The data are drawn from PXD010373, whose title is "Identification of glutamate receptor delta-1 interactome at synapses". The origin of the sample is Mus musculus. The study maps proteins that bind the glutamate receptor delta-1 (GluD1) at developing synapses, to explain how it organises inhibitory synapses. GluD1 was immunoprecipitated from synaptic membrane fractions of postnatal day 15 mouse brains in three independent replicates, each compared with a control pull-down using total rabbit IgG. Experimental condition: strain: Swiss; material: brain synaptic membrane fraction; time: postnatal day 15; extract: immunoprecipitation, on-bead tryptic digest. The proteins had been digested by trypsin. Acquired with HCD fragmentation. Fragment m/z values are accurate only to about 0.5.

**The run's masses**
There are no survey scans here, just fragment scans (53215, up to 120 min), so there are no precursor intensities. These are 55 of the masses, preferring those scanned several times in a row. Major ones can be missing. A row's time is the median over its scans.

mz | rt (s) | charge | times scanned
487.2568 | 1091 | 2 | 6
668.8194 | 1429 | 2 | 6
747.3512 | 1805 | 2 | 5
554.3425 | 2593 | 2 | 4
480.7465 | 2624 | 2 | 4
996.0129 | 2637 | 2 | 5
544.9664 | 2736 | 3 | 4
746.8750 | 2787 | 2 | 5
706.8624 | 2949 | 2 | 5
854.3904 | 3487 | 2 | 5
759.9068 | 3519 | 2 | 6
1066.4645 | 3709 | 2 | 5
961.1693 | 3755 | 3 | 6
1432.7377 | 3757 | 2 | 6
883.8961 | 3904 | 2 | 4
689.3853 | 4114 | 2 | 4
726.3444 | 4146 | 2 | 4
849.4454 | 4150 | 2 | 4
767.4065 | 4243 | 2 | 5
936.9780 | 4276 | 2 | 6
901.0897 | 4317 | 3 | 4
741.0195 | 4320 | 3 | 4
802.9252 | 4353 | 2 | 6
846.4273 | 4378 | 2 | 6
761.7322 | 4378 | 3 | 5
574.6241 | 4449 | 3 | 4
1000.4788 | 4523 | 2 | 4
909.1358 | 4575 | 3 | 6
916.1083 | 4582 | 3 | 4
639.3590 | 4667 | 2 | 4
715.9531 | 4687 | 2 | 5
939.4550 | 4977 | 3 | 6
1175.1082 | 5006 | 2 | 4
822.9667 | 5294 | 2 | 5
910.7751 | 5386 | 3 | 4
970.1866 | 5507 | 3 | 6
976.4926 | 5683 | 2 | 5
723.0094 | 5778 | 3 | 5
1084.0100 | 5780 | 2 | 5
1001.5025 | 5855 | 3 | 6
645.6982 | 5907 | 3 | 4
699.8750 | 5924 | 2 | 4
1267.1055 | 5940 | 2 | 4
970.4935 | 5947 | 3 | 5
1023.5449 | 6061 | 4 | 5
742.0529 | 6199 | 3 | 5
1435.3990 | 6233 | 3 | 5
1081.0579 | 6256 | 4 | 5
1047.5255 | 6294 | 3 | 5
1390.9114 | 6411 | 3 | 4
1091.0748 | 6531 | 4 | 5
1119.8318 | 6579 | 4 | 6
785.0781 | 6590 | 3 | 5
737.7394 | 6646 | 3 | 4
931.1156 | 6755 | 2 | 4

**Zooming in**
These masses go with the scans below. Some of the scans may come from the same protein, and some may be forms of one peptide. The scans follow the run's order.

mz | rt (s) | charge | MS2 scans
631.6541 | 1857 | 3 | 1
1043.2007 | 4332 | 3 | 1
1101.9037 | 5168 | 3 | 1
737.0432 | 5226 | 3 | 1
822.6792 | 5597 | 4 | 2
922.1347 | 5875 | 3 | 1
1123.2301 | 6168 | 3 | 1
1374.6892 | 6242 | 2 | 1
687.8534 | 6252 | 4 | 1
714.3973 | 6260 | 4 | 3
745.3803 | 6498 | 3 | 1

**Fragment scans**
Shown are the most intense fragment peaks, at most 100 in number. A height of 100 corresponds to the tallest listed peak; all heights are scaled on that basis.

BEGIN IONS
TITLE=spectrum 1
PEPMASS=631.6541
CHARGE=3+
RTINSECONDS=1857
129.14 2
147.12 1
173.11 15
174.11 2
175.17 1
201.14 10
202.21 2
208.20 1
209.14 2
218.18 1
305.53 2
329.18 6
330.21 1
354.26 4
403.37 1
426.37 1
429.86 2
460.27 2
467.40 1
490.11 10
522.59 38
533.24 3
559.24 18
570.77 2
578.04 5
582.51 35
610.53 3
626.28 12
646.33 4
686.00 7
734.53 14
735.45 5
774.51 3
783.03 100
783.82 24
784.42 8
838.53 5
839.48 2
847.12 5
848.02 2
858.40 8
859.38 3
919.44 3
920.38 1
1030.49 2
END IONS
Plausible peptides:
1. SLQPPPGRSDPDLSSSPR, 99%
Protein: Serine/threonine-protein kinase BRSK1 (Brsk1, Q5RJI5)
Fragment matches: a_2 = 173.11, b_2 = 201.14, b_3 = 329.18, y_14³⁺ = 490.11, y_15³⁺ = 522.59, y_5 = 533.24, y_16-H2O³⁺ or y_16-NH3³⁺ = 559.24, y_6 = 646.33, y_13²⁺ = 686.00, y_14²⁺ = 734.53, y_15²⁺ = 783.03, y_16²⁺ = 847.12, y_8 = 858.40, y_8 isotope = 859.38

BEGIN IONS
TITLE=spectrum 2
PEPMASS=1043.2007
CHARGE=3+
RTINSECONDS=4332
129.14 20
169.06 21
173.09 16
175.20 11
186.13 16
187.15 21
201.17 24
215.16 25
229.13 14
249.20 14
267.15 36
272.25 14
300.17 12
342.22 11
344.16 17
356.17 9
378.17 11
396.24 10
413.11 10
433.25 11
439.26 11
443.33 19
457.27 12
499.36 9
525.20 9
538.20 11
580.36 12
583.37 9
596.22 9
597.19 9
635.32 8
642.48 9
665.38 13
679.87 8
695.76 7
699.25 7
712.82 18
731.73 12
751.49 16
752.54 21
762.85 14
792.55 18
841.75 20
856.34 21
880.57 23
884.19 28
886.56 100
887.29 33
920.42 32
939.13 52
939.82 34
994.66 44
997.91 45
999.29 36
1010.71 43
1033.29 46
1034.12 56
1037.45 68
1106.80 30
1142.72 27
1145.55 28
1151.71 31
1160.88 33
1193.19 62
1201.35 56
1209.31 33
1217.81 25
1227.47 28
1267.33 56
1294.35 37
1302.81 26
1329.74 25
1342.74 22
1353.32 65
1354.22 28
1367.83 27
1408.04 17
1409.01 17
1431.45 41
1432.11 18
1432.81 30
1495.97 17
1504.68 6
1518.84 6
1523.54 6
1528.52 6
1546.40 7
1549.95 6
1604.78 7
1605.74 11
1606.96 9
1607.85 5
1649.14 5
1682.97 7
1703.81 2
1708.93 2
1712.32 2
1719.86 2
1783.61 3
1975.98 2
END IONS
Plausible peptides:
1. HEEEAFTAFTAKPEDRLNSVPYPPLLR, 99%
Protein: Small ribosomal subunit protein mS34 (Mrps34, Q9JIK9)
Fragment matches: y_1 = 175.20, y_3²⁺ = 201.17, b_2 = 267.15, b_3-H2O = 378.17, b_3 = 396.24, b_4 = 525.20, b_5 = 596.22, y_11²⁺ = 635.32, y_12²⁺ = 712.82, y_26³⁺ = 997.91, y_18²⁺ = 1033.29, prec-H2O³⁺ = 1037.45, y_20²⁺ = 1142.72, b_10-H2O = 1145.55, y_21²⁺ = 1193.19, y_25²⁺ = 1431.45, y_26²⁺ = 1495.97, b_15 = 1703.81

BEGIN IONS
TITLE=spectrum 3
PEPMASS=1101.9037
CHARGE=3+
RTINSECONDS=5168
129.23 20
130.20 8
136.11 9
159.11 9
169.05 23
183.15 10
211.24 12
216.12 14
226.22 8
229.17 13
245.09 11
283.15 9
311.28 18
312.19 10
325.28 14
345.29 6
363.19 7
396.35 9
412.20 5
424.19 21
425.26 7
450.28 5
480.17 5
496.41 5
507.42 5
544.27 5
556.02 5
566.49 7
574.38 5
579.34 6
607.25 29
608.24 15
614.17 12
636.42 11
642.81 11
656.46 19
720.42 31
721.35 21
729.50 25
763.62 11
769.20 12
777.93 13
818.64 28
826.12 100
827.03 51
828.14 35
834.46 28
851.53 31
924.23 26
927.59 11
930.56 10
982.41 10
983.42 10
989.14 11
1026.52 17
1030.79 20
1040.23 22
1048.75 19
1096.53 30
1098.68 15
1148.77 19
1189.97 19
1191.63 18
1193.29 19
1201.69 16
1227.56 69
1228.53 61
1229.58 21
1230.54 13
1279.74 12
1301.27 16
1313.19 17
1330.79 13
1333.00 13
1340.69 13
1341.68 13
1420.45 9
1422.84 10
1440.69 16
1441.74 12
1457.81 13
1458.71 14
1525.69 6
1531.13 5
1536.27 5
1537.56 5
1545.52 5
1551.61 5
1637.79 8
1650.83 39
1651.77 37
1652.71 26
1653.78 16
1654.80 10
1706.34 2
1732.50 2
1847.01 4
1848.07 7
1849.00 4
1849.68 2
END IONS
Plausible peptides:
1. QSPVKTPIPM[Oxidation]SFQPVPGGVLPEALDTSHGTSI, 90%
Protein: Glutamate receptor ionotropic, delta-1 (Grid1, Q61627)
Fragment matches: b_2 = 216.12, b_4 = 412.20, y_5-H2O = 496.41, y_14²⁺ or b_7-H2O = 720.42, b_13²⁺ = 729.50, y_17²⁺ = 826.12, b_8-NH3 = 834.46, b_8 = 851.53, y_19²⁺ or b_18-H2O²⁺ = 924.23, y_9 or b_9-H2O = 930.56, b_19²⁺ = 982.41, y_12 = 1227.56, y_12 isotope = 1228.53, y_13 = 1340.69, y_13 isotope = 1341.68, b_13-NH3 = 1440.69, b_13-NH3 isotope = 1441.74, b_13 = 1457.81, b_13 isotope = 1458.71, y_17 = 1650.83, y_17 isotope = 1651.77, b_18-NH3 = 1848.07, b_18-NH3 isotope = 1849.00

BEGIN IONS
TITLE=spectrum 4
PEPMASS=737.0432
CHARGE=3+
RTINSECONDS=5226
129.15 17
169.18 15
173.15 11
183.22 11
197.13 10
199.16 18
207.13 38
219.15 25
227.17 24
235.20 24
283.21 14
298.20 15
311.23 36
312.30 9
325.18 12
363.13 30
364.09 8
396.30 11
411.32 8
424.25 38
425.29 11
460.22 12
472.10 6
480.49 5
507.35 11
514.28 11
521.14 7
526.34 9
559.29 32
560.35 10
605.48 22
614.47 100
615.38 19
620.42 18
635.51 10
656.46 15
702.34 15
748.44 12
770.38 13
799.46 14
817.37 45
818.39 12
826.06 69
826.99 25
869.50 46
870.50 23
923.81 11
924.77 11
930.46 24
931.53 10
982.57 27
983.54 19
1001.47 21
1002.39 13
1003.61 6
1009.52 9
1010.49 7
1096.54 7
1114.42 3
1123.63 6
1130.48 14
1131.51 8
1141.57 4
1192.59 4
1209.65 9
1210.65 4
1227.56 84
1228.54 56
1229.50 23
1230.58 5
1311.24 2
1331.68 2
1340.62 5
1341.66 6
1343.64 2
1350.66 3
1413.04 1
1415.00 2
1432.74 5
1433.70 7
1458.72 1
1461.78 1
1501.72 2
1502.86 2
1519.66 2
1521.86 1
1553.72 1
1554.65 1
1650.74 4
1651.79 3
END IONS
Relative to scan 3, this peptide measures about 1094.58 Da lighter. Recurring here: that scan's y_12, y_13, y_17 and y_17²⁺. Moved by the same mass: scan 3's b_13 to 363.13 (b_3 here).
Plausible peptides:
1. SFQPVPGGVLPEALDTSHGTSI, 99%
Protein: Glutamate receptor ionotropic, delta-1 (Grid1, Q61627)
Fragment matches: a_2 = 207.13, y_2 = 219.15, b_2 = 235.20, b_3 = 363.13, b_3 isotope = 364.09, b_4 = 460.22, y_5 = 514.28, b_5 = 559.29, b_5 isotope = 560.35, y_12²⁺ = 614.47, b_6 = 656.46, y_7 = 702.34, b_8 = 770.38, y_8-H2O = 799.46, y_8 = 817.37, y_8 isotope = 818.39, y_17²⁺ = 826.06, b_9 = 869.50, b_9 isotope = 870.50, y_19²⁺ = 923.81, y_9 = 930.46, y_9 isotope = 931.53, b_10 = 982.57, b_10 isotope = 983.54, y_10 = 1001.47, y_10 isotope = 1002.39, y_11 = 1130.48, y_11 isotope = 1131.51, y_12 = 1227.56, y_12 isotope = 1228.54, y_13 = 1340.62, y_16 = 1553.72, y_16 isotope = 1554.65, y_17 = 1650.74, y_17 isotope = 1651.79

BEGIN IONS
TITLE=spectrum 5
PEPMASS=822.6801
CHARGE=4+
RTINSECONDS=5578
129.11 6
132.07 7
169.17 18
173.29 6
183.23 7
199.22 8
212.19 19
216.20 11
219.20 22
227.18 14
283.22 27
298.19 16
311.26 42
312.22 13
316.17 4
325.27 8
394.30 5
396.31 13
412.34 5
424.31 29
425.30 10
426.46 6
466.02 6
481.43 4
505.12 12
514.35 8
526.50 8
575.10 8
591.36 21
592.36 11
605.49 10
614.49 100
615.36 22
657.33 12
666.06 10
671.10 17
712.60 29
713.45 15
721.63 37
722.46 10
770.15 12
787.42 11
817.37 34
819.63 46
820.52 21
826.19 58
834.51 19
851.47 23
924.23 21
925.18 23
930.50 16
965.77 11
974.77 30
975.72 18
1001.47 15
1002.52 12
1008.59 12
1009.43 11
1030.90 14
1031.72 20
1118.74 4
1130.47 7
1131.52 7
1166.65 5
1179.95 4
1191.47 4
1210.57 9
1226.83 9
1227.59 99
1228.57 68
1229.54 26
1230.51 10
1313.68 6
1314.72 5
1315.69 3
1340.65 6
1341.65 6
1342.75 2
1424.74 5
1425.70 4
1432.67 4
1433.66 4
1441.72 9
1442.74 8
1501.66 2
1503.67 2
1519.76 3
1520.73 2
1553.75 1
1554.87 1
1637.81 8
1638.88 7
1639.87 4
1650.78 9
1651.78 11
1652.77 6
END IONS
Compared with scan 3, the neutral mass is about 16.00 Da lighter. The peaks in common include that scan's b_2, b_4, b_8, y_12, y_13, y_17 and y_17²⁺. Moved by the same mass, divided by the ion's charge: that scan's b_13 to 1441.72, b_13²⁺ to 721.63, b_19²⁺ to 974.77.
Plausible peptides:
1. QSPVKTPIPMSFQPVPGGVLPEALDTSHGTSI, 99%
Protein: Glutamate receptor ionotropic, delta-1 (Grid1, Q61627)
Fragment matches: y_1 = 132.07, b_2 = 216.20, y_2 = 219.20, b_4-H2O = 394.30, b_4 = 412.34, y_5 = 514.35, y_12²⁺ = 614.49, b_12²⁺ = 657.33, y_13²⁺ = 671.10, b_13²⁺ = 721.63, b_14²⁺ = 770.15, y_8 = 817.37, b_15²⁺ = 819.63, y_17²⁺ = 826.19, b_8-NH3 = 834.51, b_8 = 851.47, y_19²⁺ = 924.23, b_18²⁺ = 925.18, y_9 = 930.50, b_19²⁺ = 974.77, y_10 = 1001.47, y_10 isotope = 1002.52, b_20²⁺ = 1030.90, y_11 = 1130.47, b_11 = 1166.65, b_23²⁺ = 1179.95, y_12 = 1227.59, y_12 isotope = 1228.57, b_12 = 1313.68, b_12 isotope = 1314.72, y_13 = 1340.65, y_13 isotope = 1341.65, b_13-NH3 = 1424.74, b_13-NH3 isotope = 1425.70, b_13 = 1441.72, b_13 isotope = 1442.74, y_16 = 1553.75, y_16 isotope = 1554.87, b_15 = 1637.81, b_15 isotope = 1638.88, y_17 = 1650.78, y_17 isotope = 1651.78

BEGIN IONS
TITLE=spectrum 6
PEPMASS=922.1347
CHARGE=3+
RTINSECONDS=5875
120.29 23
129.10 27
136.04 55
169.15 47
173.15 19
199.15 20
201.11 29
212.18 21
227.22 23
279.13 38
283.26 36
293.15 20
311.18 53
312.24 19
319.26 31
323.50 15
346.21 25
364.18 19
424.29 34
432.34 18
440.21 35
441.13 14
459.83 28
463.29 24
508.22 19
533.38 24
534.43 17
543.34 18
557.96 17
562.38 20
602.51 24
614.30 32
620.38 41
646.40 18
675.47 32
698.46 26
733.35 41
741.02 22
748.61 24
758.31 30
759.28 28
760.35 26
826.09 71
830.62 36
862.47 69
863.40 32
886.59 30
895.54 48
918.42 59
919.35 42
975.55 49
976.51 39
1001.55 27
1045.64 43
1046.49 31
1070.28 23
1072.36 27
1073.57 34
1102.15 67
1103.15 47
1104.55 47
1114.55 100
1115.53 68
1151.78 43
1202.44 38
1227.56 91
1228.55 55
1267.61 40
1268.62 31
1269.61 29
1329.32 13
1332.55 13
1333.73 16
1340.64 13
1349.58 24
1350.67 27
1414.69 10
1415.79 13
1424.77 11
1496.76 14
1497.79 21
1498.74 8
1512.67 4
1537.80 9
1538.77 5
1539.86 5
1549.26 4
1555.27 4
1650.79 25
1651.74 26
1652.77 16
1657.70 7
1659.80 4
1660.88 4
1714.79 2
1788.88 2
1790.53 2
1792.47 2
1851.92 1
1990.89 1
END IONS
Relative to scan 3, this peptide measures about 539.31 Da lighter. The peaks in common include that scan's y_12, y_13, y_17 and y_17²⁺. Moved by the same mass, divided by the ion's charge: that scan's b_13 to 918.42 (b_8 here), b_13²⁺ to 459.83 (b_8²⁺ here).
Plausible peptides:
1. TPIPM[Oxidation]SFQPVPGGVLPEALDTSHGTSI, 90%
2. KTLNPEFNEEFFYEIELSTLATK at M+1, 5%
Protein: Glutamate receptor ionotropic, delta-1 (Grid1, Q61627)
Fragment matches, taking the likeliest candidate: imm F = 120.29, b_2 = 199.15, y_2-H2O = 201.11, b_8²⁺ = 459.83, b_9²⁺ = 508.22, b_10²⁺ = 557.96, y_12²⁺ = 614.30, y_17²⁺ = 826.09, b_8 = 918.42, b_8 isotope = 919.35, y_10 = 1001.55, b_21-H2O²⁺ = 1073.57, b_10 = 1114.55, b_10 isotope = 1115.53, y_12 = 1227.56, y_12 isotope = 1228.55, y_26²⁺ = 1332.55, y_13 = 1340.64, b_14 = 1424.77, y_15 = 1496.76, b_15 = 1537.80, b_15 isotope = 1538.77, y_17 = 1650.79, y_17 isotope = 1651.74

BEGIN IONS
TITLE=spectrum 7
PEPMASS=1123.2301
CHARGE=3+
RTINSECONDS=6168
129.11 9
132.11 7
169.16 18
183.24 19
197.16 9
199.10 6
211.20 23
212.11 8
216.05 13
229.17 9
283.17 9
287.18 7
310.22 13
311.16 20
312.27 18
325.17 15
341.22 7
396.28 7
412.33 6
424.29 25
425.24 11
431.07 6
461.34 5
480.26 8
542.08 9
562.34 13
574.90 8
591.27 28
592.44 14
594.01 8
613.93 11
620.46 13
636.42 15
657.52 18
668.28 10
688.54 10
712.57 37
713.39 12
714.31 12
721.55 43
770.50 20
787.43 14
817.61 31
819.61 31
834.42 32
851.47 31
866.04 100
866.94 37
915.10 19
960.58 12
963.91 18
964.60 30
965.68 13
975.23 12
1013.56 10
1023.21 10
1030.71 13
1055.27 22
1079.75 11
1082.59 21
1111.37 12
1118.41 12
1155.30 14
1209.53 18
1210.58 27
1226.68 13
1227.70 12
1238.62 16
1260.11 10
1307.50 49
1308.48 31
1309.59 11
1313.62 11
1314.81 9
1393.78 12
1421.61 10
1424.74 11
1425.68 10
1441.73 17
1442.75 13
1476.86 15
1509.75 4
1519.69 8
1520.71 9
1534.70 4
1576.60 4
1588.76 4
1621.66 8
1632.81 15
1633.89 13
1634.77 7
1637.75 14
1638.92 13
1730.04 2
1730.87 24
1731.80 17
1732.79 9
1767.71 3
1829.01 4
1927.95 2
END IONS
Plausible peptides:
1. QSPVKTPIPMSFQPVPGGVLPEALDTSHGT[Phospho]SI, 40%
2. QSPVKTPIPMSFQPVPGGVLPEALDTSHGTS[Phospho]I, 30%
3. QSPVKTPIPMSFQPVPGGVLPEALDTS[Phospho]HGTSI, 15%
4. QSPVKTPIPMSFQPVPGGVLPEALDT[Phospho]SHGTSI, 5%
Protein: Glutamate receptor ionotropic, delta-1 (Grid1, Q61627)
Fragment matches, taking the likeliest candidate: y_1 = 132.11, b_2-NH3 = 199.10, b_2 = 216.05, y_6²⁺ = 341.22, b_4 = 412.33, y_5 = 594.01, b_12²⁺ = 657.52, b_13-H2O²⁺ = 712.57, b_13²⁺ = 721.55, y_16²⁺ = 817.61, b_15²⁺ = 819.61, b_8-NH3 = 834.42, b_8 = 851.47, y_17²⁺ = 866.04, y_19-H3PO4²⁺ = 915.10, y_19²⁺ = 963.91, y_12-H3PO4 = 1209.53, y_11 or y_23²⁺ = 1210.58, y_12 = 1307.50, y_12 isotope = 1308.48, b_12 = 1313.62, b_12 isotope = 1314.81, y_14-H3PO4 = 1421.61, b_13-NH3 = 1424.74, b_13-NH3 isotope = 1425.68, b_13 = 1441.73, b_13 isotope = 1442.75, y_14 = 1519.69, y_15 = 1576.60, y_17-H3PO4 = 1632.81, b_15 = 1637.75, b_15 isotope = 1638.92, y_17 = 1730.87, y_17 isotope = 1731.80, y_19-H3PO4 = 1829.01

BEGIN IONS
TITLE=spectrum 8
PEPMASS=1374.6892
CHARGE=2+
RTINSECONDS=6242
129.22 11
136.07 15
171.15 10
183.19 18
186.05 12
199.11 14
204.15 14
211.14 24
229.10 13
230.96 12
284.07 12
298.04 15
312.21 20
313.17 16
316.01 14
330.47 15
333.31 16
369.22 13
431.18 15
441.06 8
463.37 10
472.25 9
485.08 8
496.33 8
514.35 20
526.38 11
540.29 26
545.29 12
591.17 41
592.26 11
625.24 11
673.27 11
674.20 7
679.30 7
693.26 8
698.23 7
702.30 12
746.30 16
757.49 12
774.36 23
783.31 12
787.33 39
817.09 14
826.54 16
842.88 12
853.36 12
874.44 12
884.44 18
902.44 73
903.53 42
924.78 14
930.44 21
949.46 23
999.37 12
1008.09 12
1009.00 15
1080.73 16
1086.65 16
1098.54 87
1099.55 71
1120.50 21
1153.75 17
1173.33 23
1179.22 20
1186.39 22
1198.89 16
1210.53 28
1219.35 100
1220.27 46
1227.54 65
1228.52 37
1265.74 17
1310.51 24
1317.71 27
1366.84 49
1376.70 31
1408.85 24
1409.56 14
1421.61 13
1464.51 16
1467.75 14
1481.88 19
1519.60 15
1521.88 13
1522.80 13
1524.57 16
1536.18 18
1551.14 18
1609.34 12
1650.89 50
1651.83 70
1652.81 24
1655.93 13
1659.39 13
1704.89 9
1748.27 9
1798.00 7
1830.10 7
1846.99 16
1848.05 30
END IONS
Against scan 6, the neutral mass is about 16.02 Da lighter. Recurring here: scan 6's b_2, y_12 and y_17. Moved by the same mass: that scan's b_8 to 902.44, b_10 to 1098.54, b_14 to 1408.85, b_15 to 1521.88.
Plausible peptides:
1. TPIPMSFQPVPGGVLPEALDTSHGTSI, 90%
Protein: Glutamate receptor ionotropic, delta-1 (Grid1, Q61627)
Fragment matches: a_2 = 171.15, b_2 = 199.11, b_3 = 312.21, y_5 = 514.35, b_5 = 540.29, y_7 = 702.30, a_7 = 746.30, b_7 = 774.36, a_8 = 874.44, b_8-H2O = 884.44, b_8 = 902.44, b_8 isotope = 903.53, y_9 = 930.44, b_9 = 999.37, b_10 = 1098.54, b_10 isotope = 1099.55, y_24²⁺ = 1219.35, y_12 = 1227.54, y_12 isotope = 1228.52, b_25²⁺ = 1265.74, b_14 = 1408.85, b_15 = 1521.88, b_15 isotope = 1522.80, y_17 = 1650.89, y_19 = 1846.99

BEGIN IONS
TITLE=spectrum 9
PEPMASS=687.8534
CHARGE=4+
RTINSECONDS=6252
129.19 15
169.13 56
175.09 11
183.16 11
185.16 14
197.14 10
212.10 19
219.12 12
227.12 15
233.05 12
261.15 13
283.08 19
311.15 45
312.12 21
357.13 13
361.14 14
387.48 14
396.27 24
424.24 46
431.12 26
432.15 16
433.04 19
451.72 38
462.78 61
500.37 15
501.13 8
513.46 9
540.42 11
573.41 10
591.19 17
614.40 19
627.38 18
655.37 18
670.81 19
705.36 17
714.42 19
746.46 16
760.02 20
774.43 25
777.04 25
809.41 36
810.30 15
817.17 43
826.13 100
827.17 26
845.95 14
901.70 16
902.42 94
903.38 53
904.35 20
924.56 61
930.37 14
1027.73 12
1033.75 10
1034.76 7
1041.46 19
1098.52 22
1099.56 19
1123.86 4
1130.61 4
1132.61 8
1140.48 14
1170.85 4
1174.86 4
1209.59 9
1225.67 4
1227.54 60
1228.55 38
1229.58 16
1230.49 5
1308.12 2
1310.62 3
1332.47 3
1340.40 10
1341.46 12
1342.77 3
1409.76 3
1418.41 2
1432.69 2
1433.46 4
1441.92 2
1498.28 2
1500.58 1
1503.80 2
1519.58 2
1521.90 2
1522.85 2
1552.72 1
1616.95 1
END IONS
Same neutral mass as scan 8, in a different charge state and at about the same time. Recurring here: scan 8's b_7, b_8, b_10, b_15, y_9 and y_12.
Plausible peptides:
1. TPIPMSFQPVPGGVLPEALDTSHGTSI, 99%
Protein: Glutamate receptor ionotropic, delta-1 (Grid1, Q61627)
Fragment matches: y_2 = 219.12, b_8²⁺ = 451.72, b_9²⁺ = 500.37, y_12²⁺ = 614.40, b_13²⁺ = 655.37, y_13²⁺ = 670.81, b_14²⁺ = 705.36, b_7 = 774.43, y_8 or y_17-H2O²⁺ = 817.17, y_17²⁺ = 826.13, b_8 = 902.42, b_8 isotope = 903.38, y_9 = 930.37, b_10 = 1098.52, b_10 isotope = 1099.56, y_11 = 1130.61, y_23²⁺ = 1170.85, y_12-H2O = 1209.59, y_12 = 1227.54, y_12 isotope = 1228.55, b_15-H2O = 1503.80, b_15 = 1521.90, b_15 isotope = 1522.85

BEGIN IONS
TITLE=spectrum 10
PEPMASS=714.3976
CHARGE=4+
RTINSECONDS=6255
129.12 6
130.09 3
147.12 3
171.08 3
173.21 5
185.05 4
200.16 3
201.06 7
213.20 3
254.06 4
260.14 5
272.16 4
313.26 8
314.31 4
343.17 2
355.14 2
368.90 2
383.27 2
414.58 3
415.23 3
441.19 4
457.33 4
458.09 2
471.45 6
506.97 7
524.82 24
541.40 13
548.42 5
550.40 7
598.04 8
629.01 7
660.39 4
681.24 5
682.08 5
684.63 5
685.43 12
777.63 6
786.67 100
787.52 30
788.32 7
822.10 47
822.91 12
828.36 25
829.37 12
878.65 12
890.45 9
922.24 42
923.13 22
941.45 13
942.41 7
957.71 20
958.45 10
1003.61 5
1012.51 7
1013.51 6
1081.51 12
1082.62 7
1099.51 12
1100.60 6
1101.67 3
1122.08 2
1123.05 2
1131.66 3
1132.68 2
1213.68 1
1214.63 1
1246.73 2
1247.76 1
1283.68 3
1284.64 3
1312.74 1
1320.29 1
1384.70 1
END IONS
Plausible peptides:
1. KALPSSEDLASLAPDLDKITESLSLLK, 99%
Protein: Dynamin-like GTPase OPA1, mitochondrial (Opa1, P58281)
Fragment matches: y_1-H2O = 129.12, y_1 = 147.12, b_2 = 200.16, y_2 = 260.14, b_3 = 313.26, y_14³⁺ = 524.82, b_11-H2O²⁺ = 541.40, b_11²⁺ = 550.40, y_6 = 660.39, a_7 = 685.43, y_14²⁺ = 786.67, y_15²⁺ = 822.10, b_8 = 828.36, b_8 isotope = 829.37, y_16²⁺ = 878.65, y_8 = 890.45, y_17²⁺ = 922.24, b_9 = 941.45, b_9 isotope = 942.41, y_18²⁺ = 957.71, y_9 = 1003.61, b_10 = 1012.51, b_10 isotope = 1013.51, b_11-H2O = 1081.51, b_11-H2O isotope = 1082.62, b_11 = 1099.51, b_11 isotope = 1100.60, y_10 = 1131.66, y_11 = 1246.73, y_11 isotope = 1247.76, b_13 = 1283.68

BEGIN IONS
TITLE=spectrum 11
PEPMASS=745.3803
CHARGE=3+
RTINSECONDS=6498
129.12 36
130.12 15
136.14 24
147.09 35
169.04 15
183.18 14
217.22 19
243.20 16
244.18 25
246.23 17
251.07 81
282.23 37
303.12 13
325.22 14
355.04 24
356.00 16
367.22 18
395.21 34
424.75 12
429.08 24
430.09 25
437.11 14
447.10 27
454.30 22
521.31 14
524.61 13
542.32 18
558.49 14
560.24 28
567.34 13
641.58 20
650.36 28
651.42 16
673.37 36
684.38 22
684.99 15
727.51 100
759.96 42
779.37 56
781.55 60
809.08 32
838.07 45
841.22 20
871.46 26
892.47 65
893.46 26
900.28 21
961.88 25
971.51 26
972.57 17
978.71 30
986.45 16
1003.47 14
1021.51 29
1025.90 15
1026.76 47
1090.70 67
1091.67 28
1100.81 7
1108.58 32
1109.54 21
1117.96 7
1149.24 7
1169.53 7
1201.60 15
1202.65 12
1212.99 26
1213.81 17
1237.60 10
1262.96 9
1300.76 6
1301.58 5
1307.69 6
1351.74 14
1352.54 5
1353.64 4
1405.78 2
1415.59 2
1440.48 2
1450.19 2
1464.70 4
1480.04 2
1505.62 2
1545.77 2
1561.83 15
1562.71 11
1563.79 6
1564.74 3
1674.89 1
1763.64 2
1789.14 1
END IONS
Plausible peptides:
1. DYPALLPLNESELEEQFVK, 99%
Protein: Mitochondrial translation release factor in rescue (Mtrfr, Q80VP5)
Fragment matches: y_1-H2O = 129.12, imm Y = 136.14, y_1 = 147.09, y_2 = 246.23, a_2 = 251.07, b_4-H2O = 429.08, b_4 = 447.10, y_4 = 521.31, b_5-H2O = 542.32, b_5 = 560.24, y_5 = 650.36, b_6 = 673.37, y_6 = 779.37, y_13²⁺ = 781.55, y_14²⁺ = 838.07, y_7 = 892.47, y_7 isotope = 893.46, y_17²⁺ = 978.71, y_8-H2O = 1003.47, y_8 = 1021.51, y_9 = 1108.58, y_9 isotope = 1109.54, y_10 = 1237.60, y_11 = 1351.74, y_11 isotope = 1352.54, y_12 = 1464.70, y_13 = 1561.83, y_13 isotope = 1562.71, y_14 = 1674.89

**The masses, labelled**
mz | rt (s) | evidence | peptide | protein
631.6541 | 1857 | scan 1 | SLQPPPGRSDPDLSSSPR | Brsk1
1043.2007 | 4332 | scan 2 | HEEEAFTAFTAKPEDRLNSVPYPPLLR | Mrps34
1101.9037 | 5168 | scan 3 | QSPVKTPIPM[Oxidation]SFQPVPGGVLPEALDTSHGTSI | Grid1
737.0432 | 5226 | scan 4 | SFQPVPGGVLPEALDTSHGTSI | Grid1
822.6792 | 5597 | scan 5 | QSPVKTPIPMSFQPVPGGVLPEALDTSHGTSI | Grid1
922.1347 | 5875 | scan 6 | TPIPM[Oxidation]SFQPVPGGVLPEALDTSHGTSI | Grid1
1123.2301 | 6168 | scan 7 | QSPVKTPIPMSFQPVPGGVLPEALDTSHGT[Phospho]SI (site uncertain) | Grid1
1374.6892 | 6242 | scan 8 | TPIPMSFQPVPGGVLPEALDTSHGTSI | Grid1
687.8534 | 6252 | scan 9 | TPIPMSFQPVPGGVLPEALDTSHGTSI | Grid1
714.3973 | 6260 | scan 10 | KALPSSEDLASLAPDLDKITESLSLLK | Opa1
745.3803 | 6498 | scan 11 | DYPALLPLNESELEEQFVK | Mtrfr

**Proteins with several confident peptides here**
- Scans 3, 4, 5, 6, 7, 8 and 9: 3 peptides of Glutamate receptor ionotropic, delta-1 (Grid1, Q61627). These scans cover residues 978-1009 of its 1009 residues.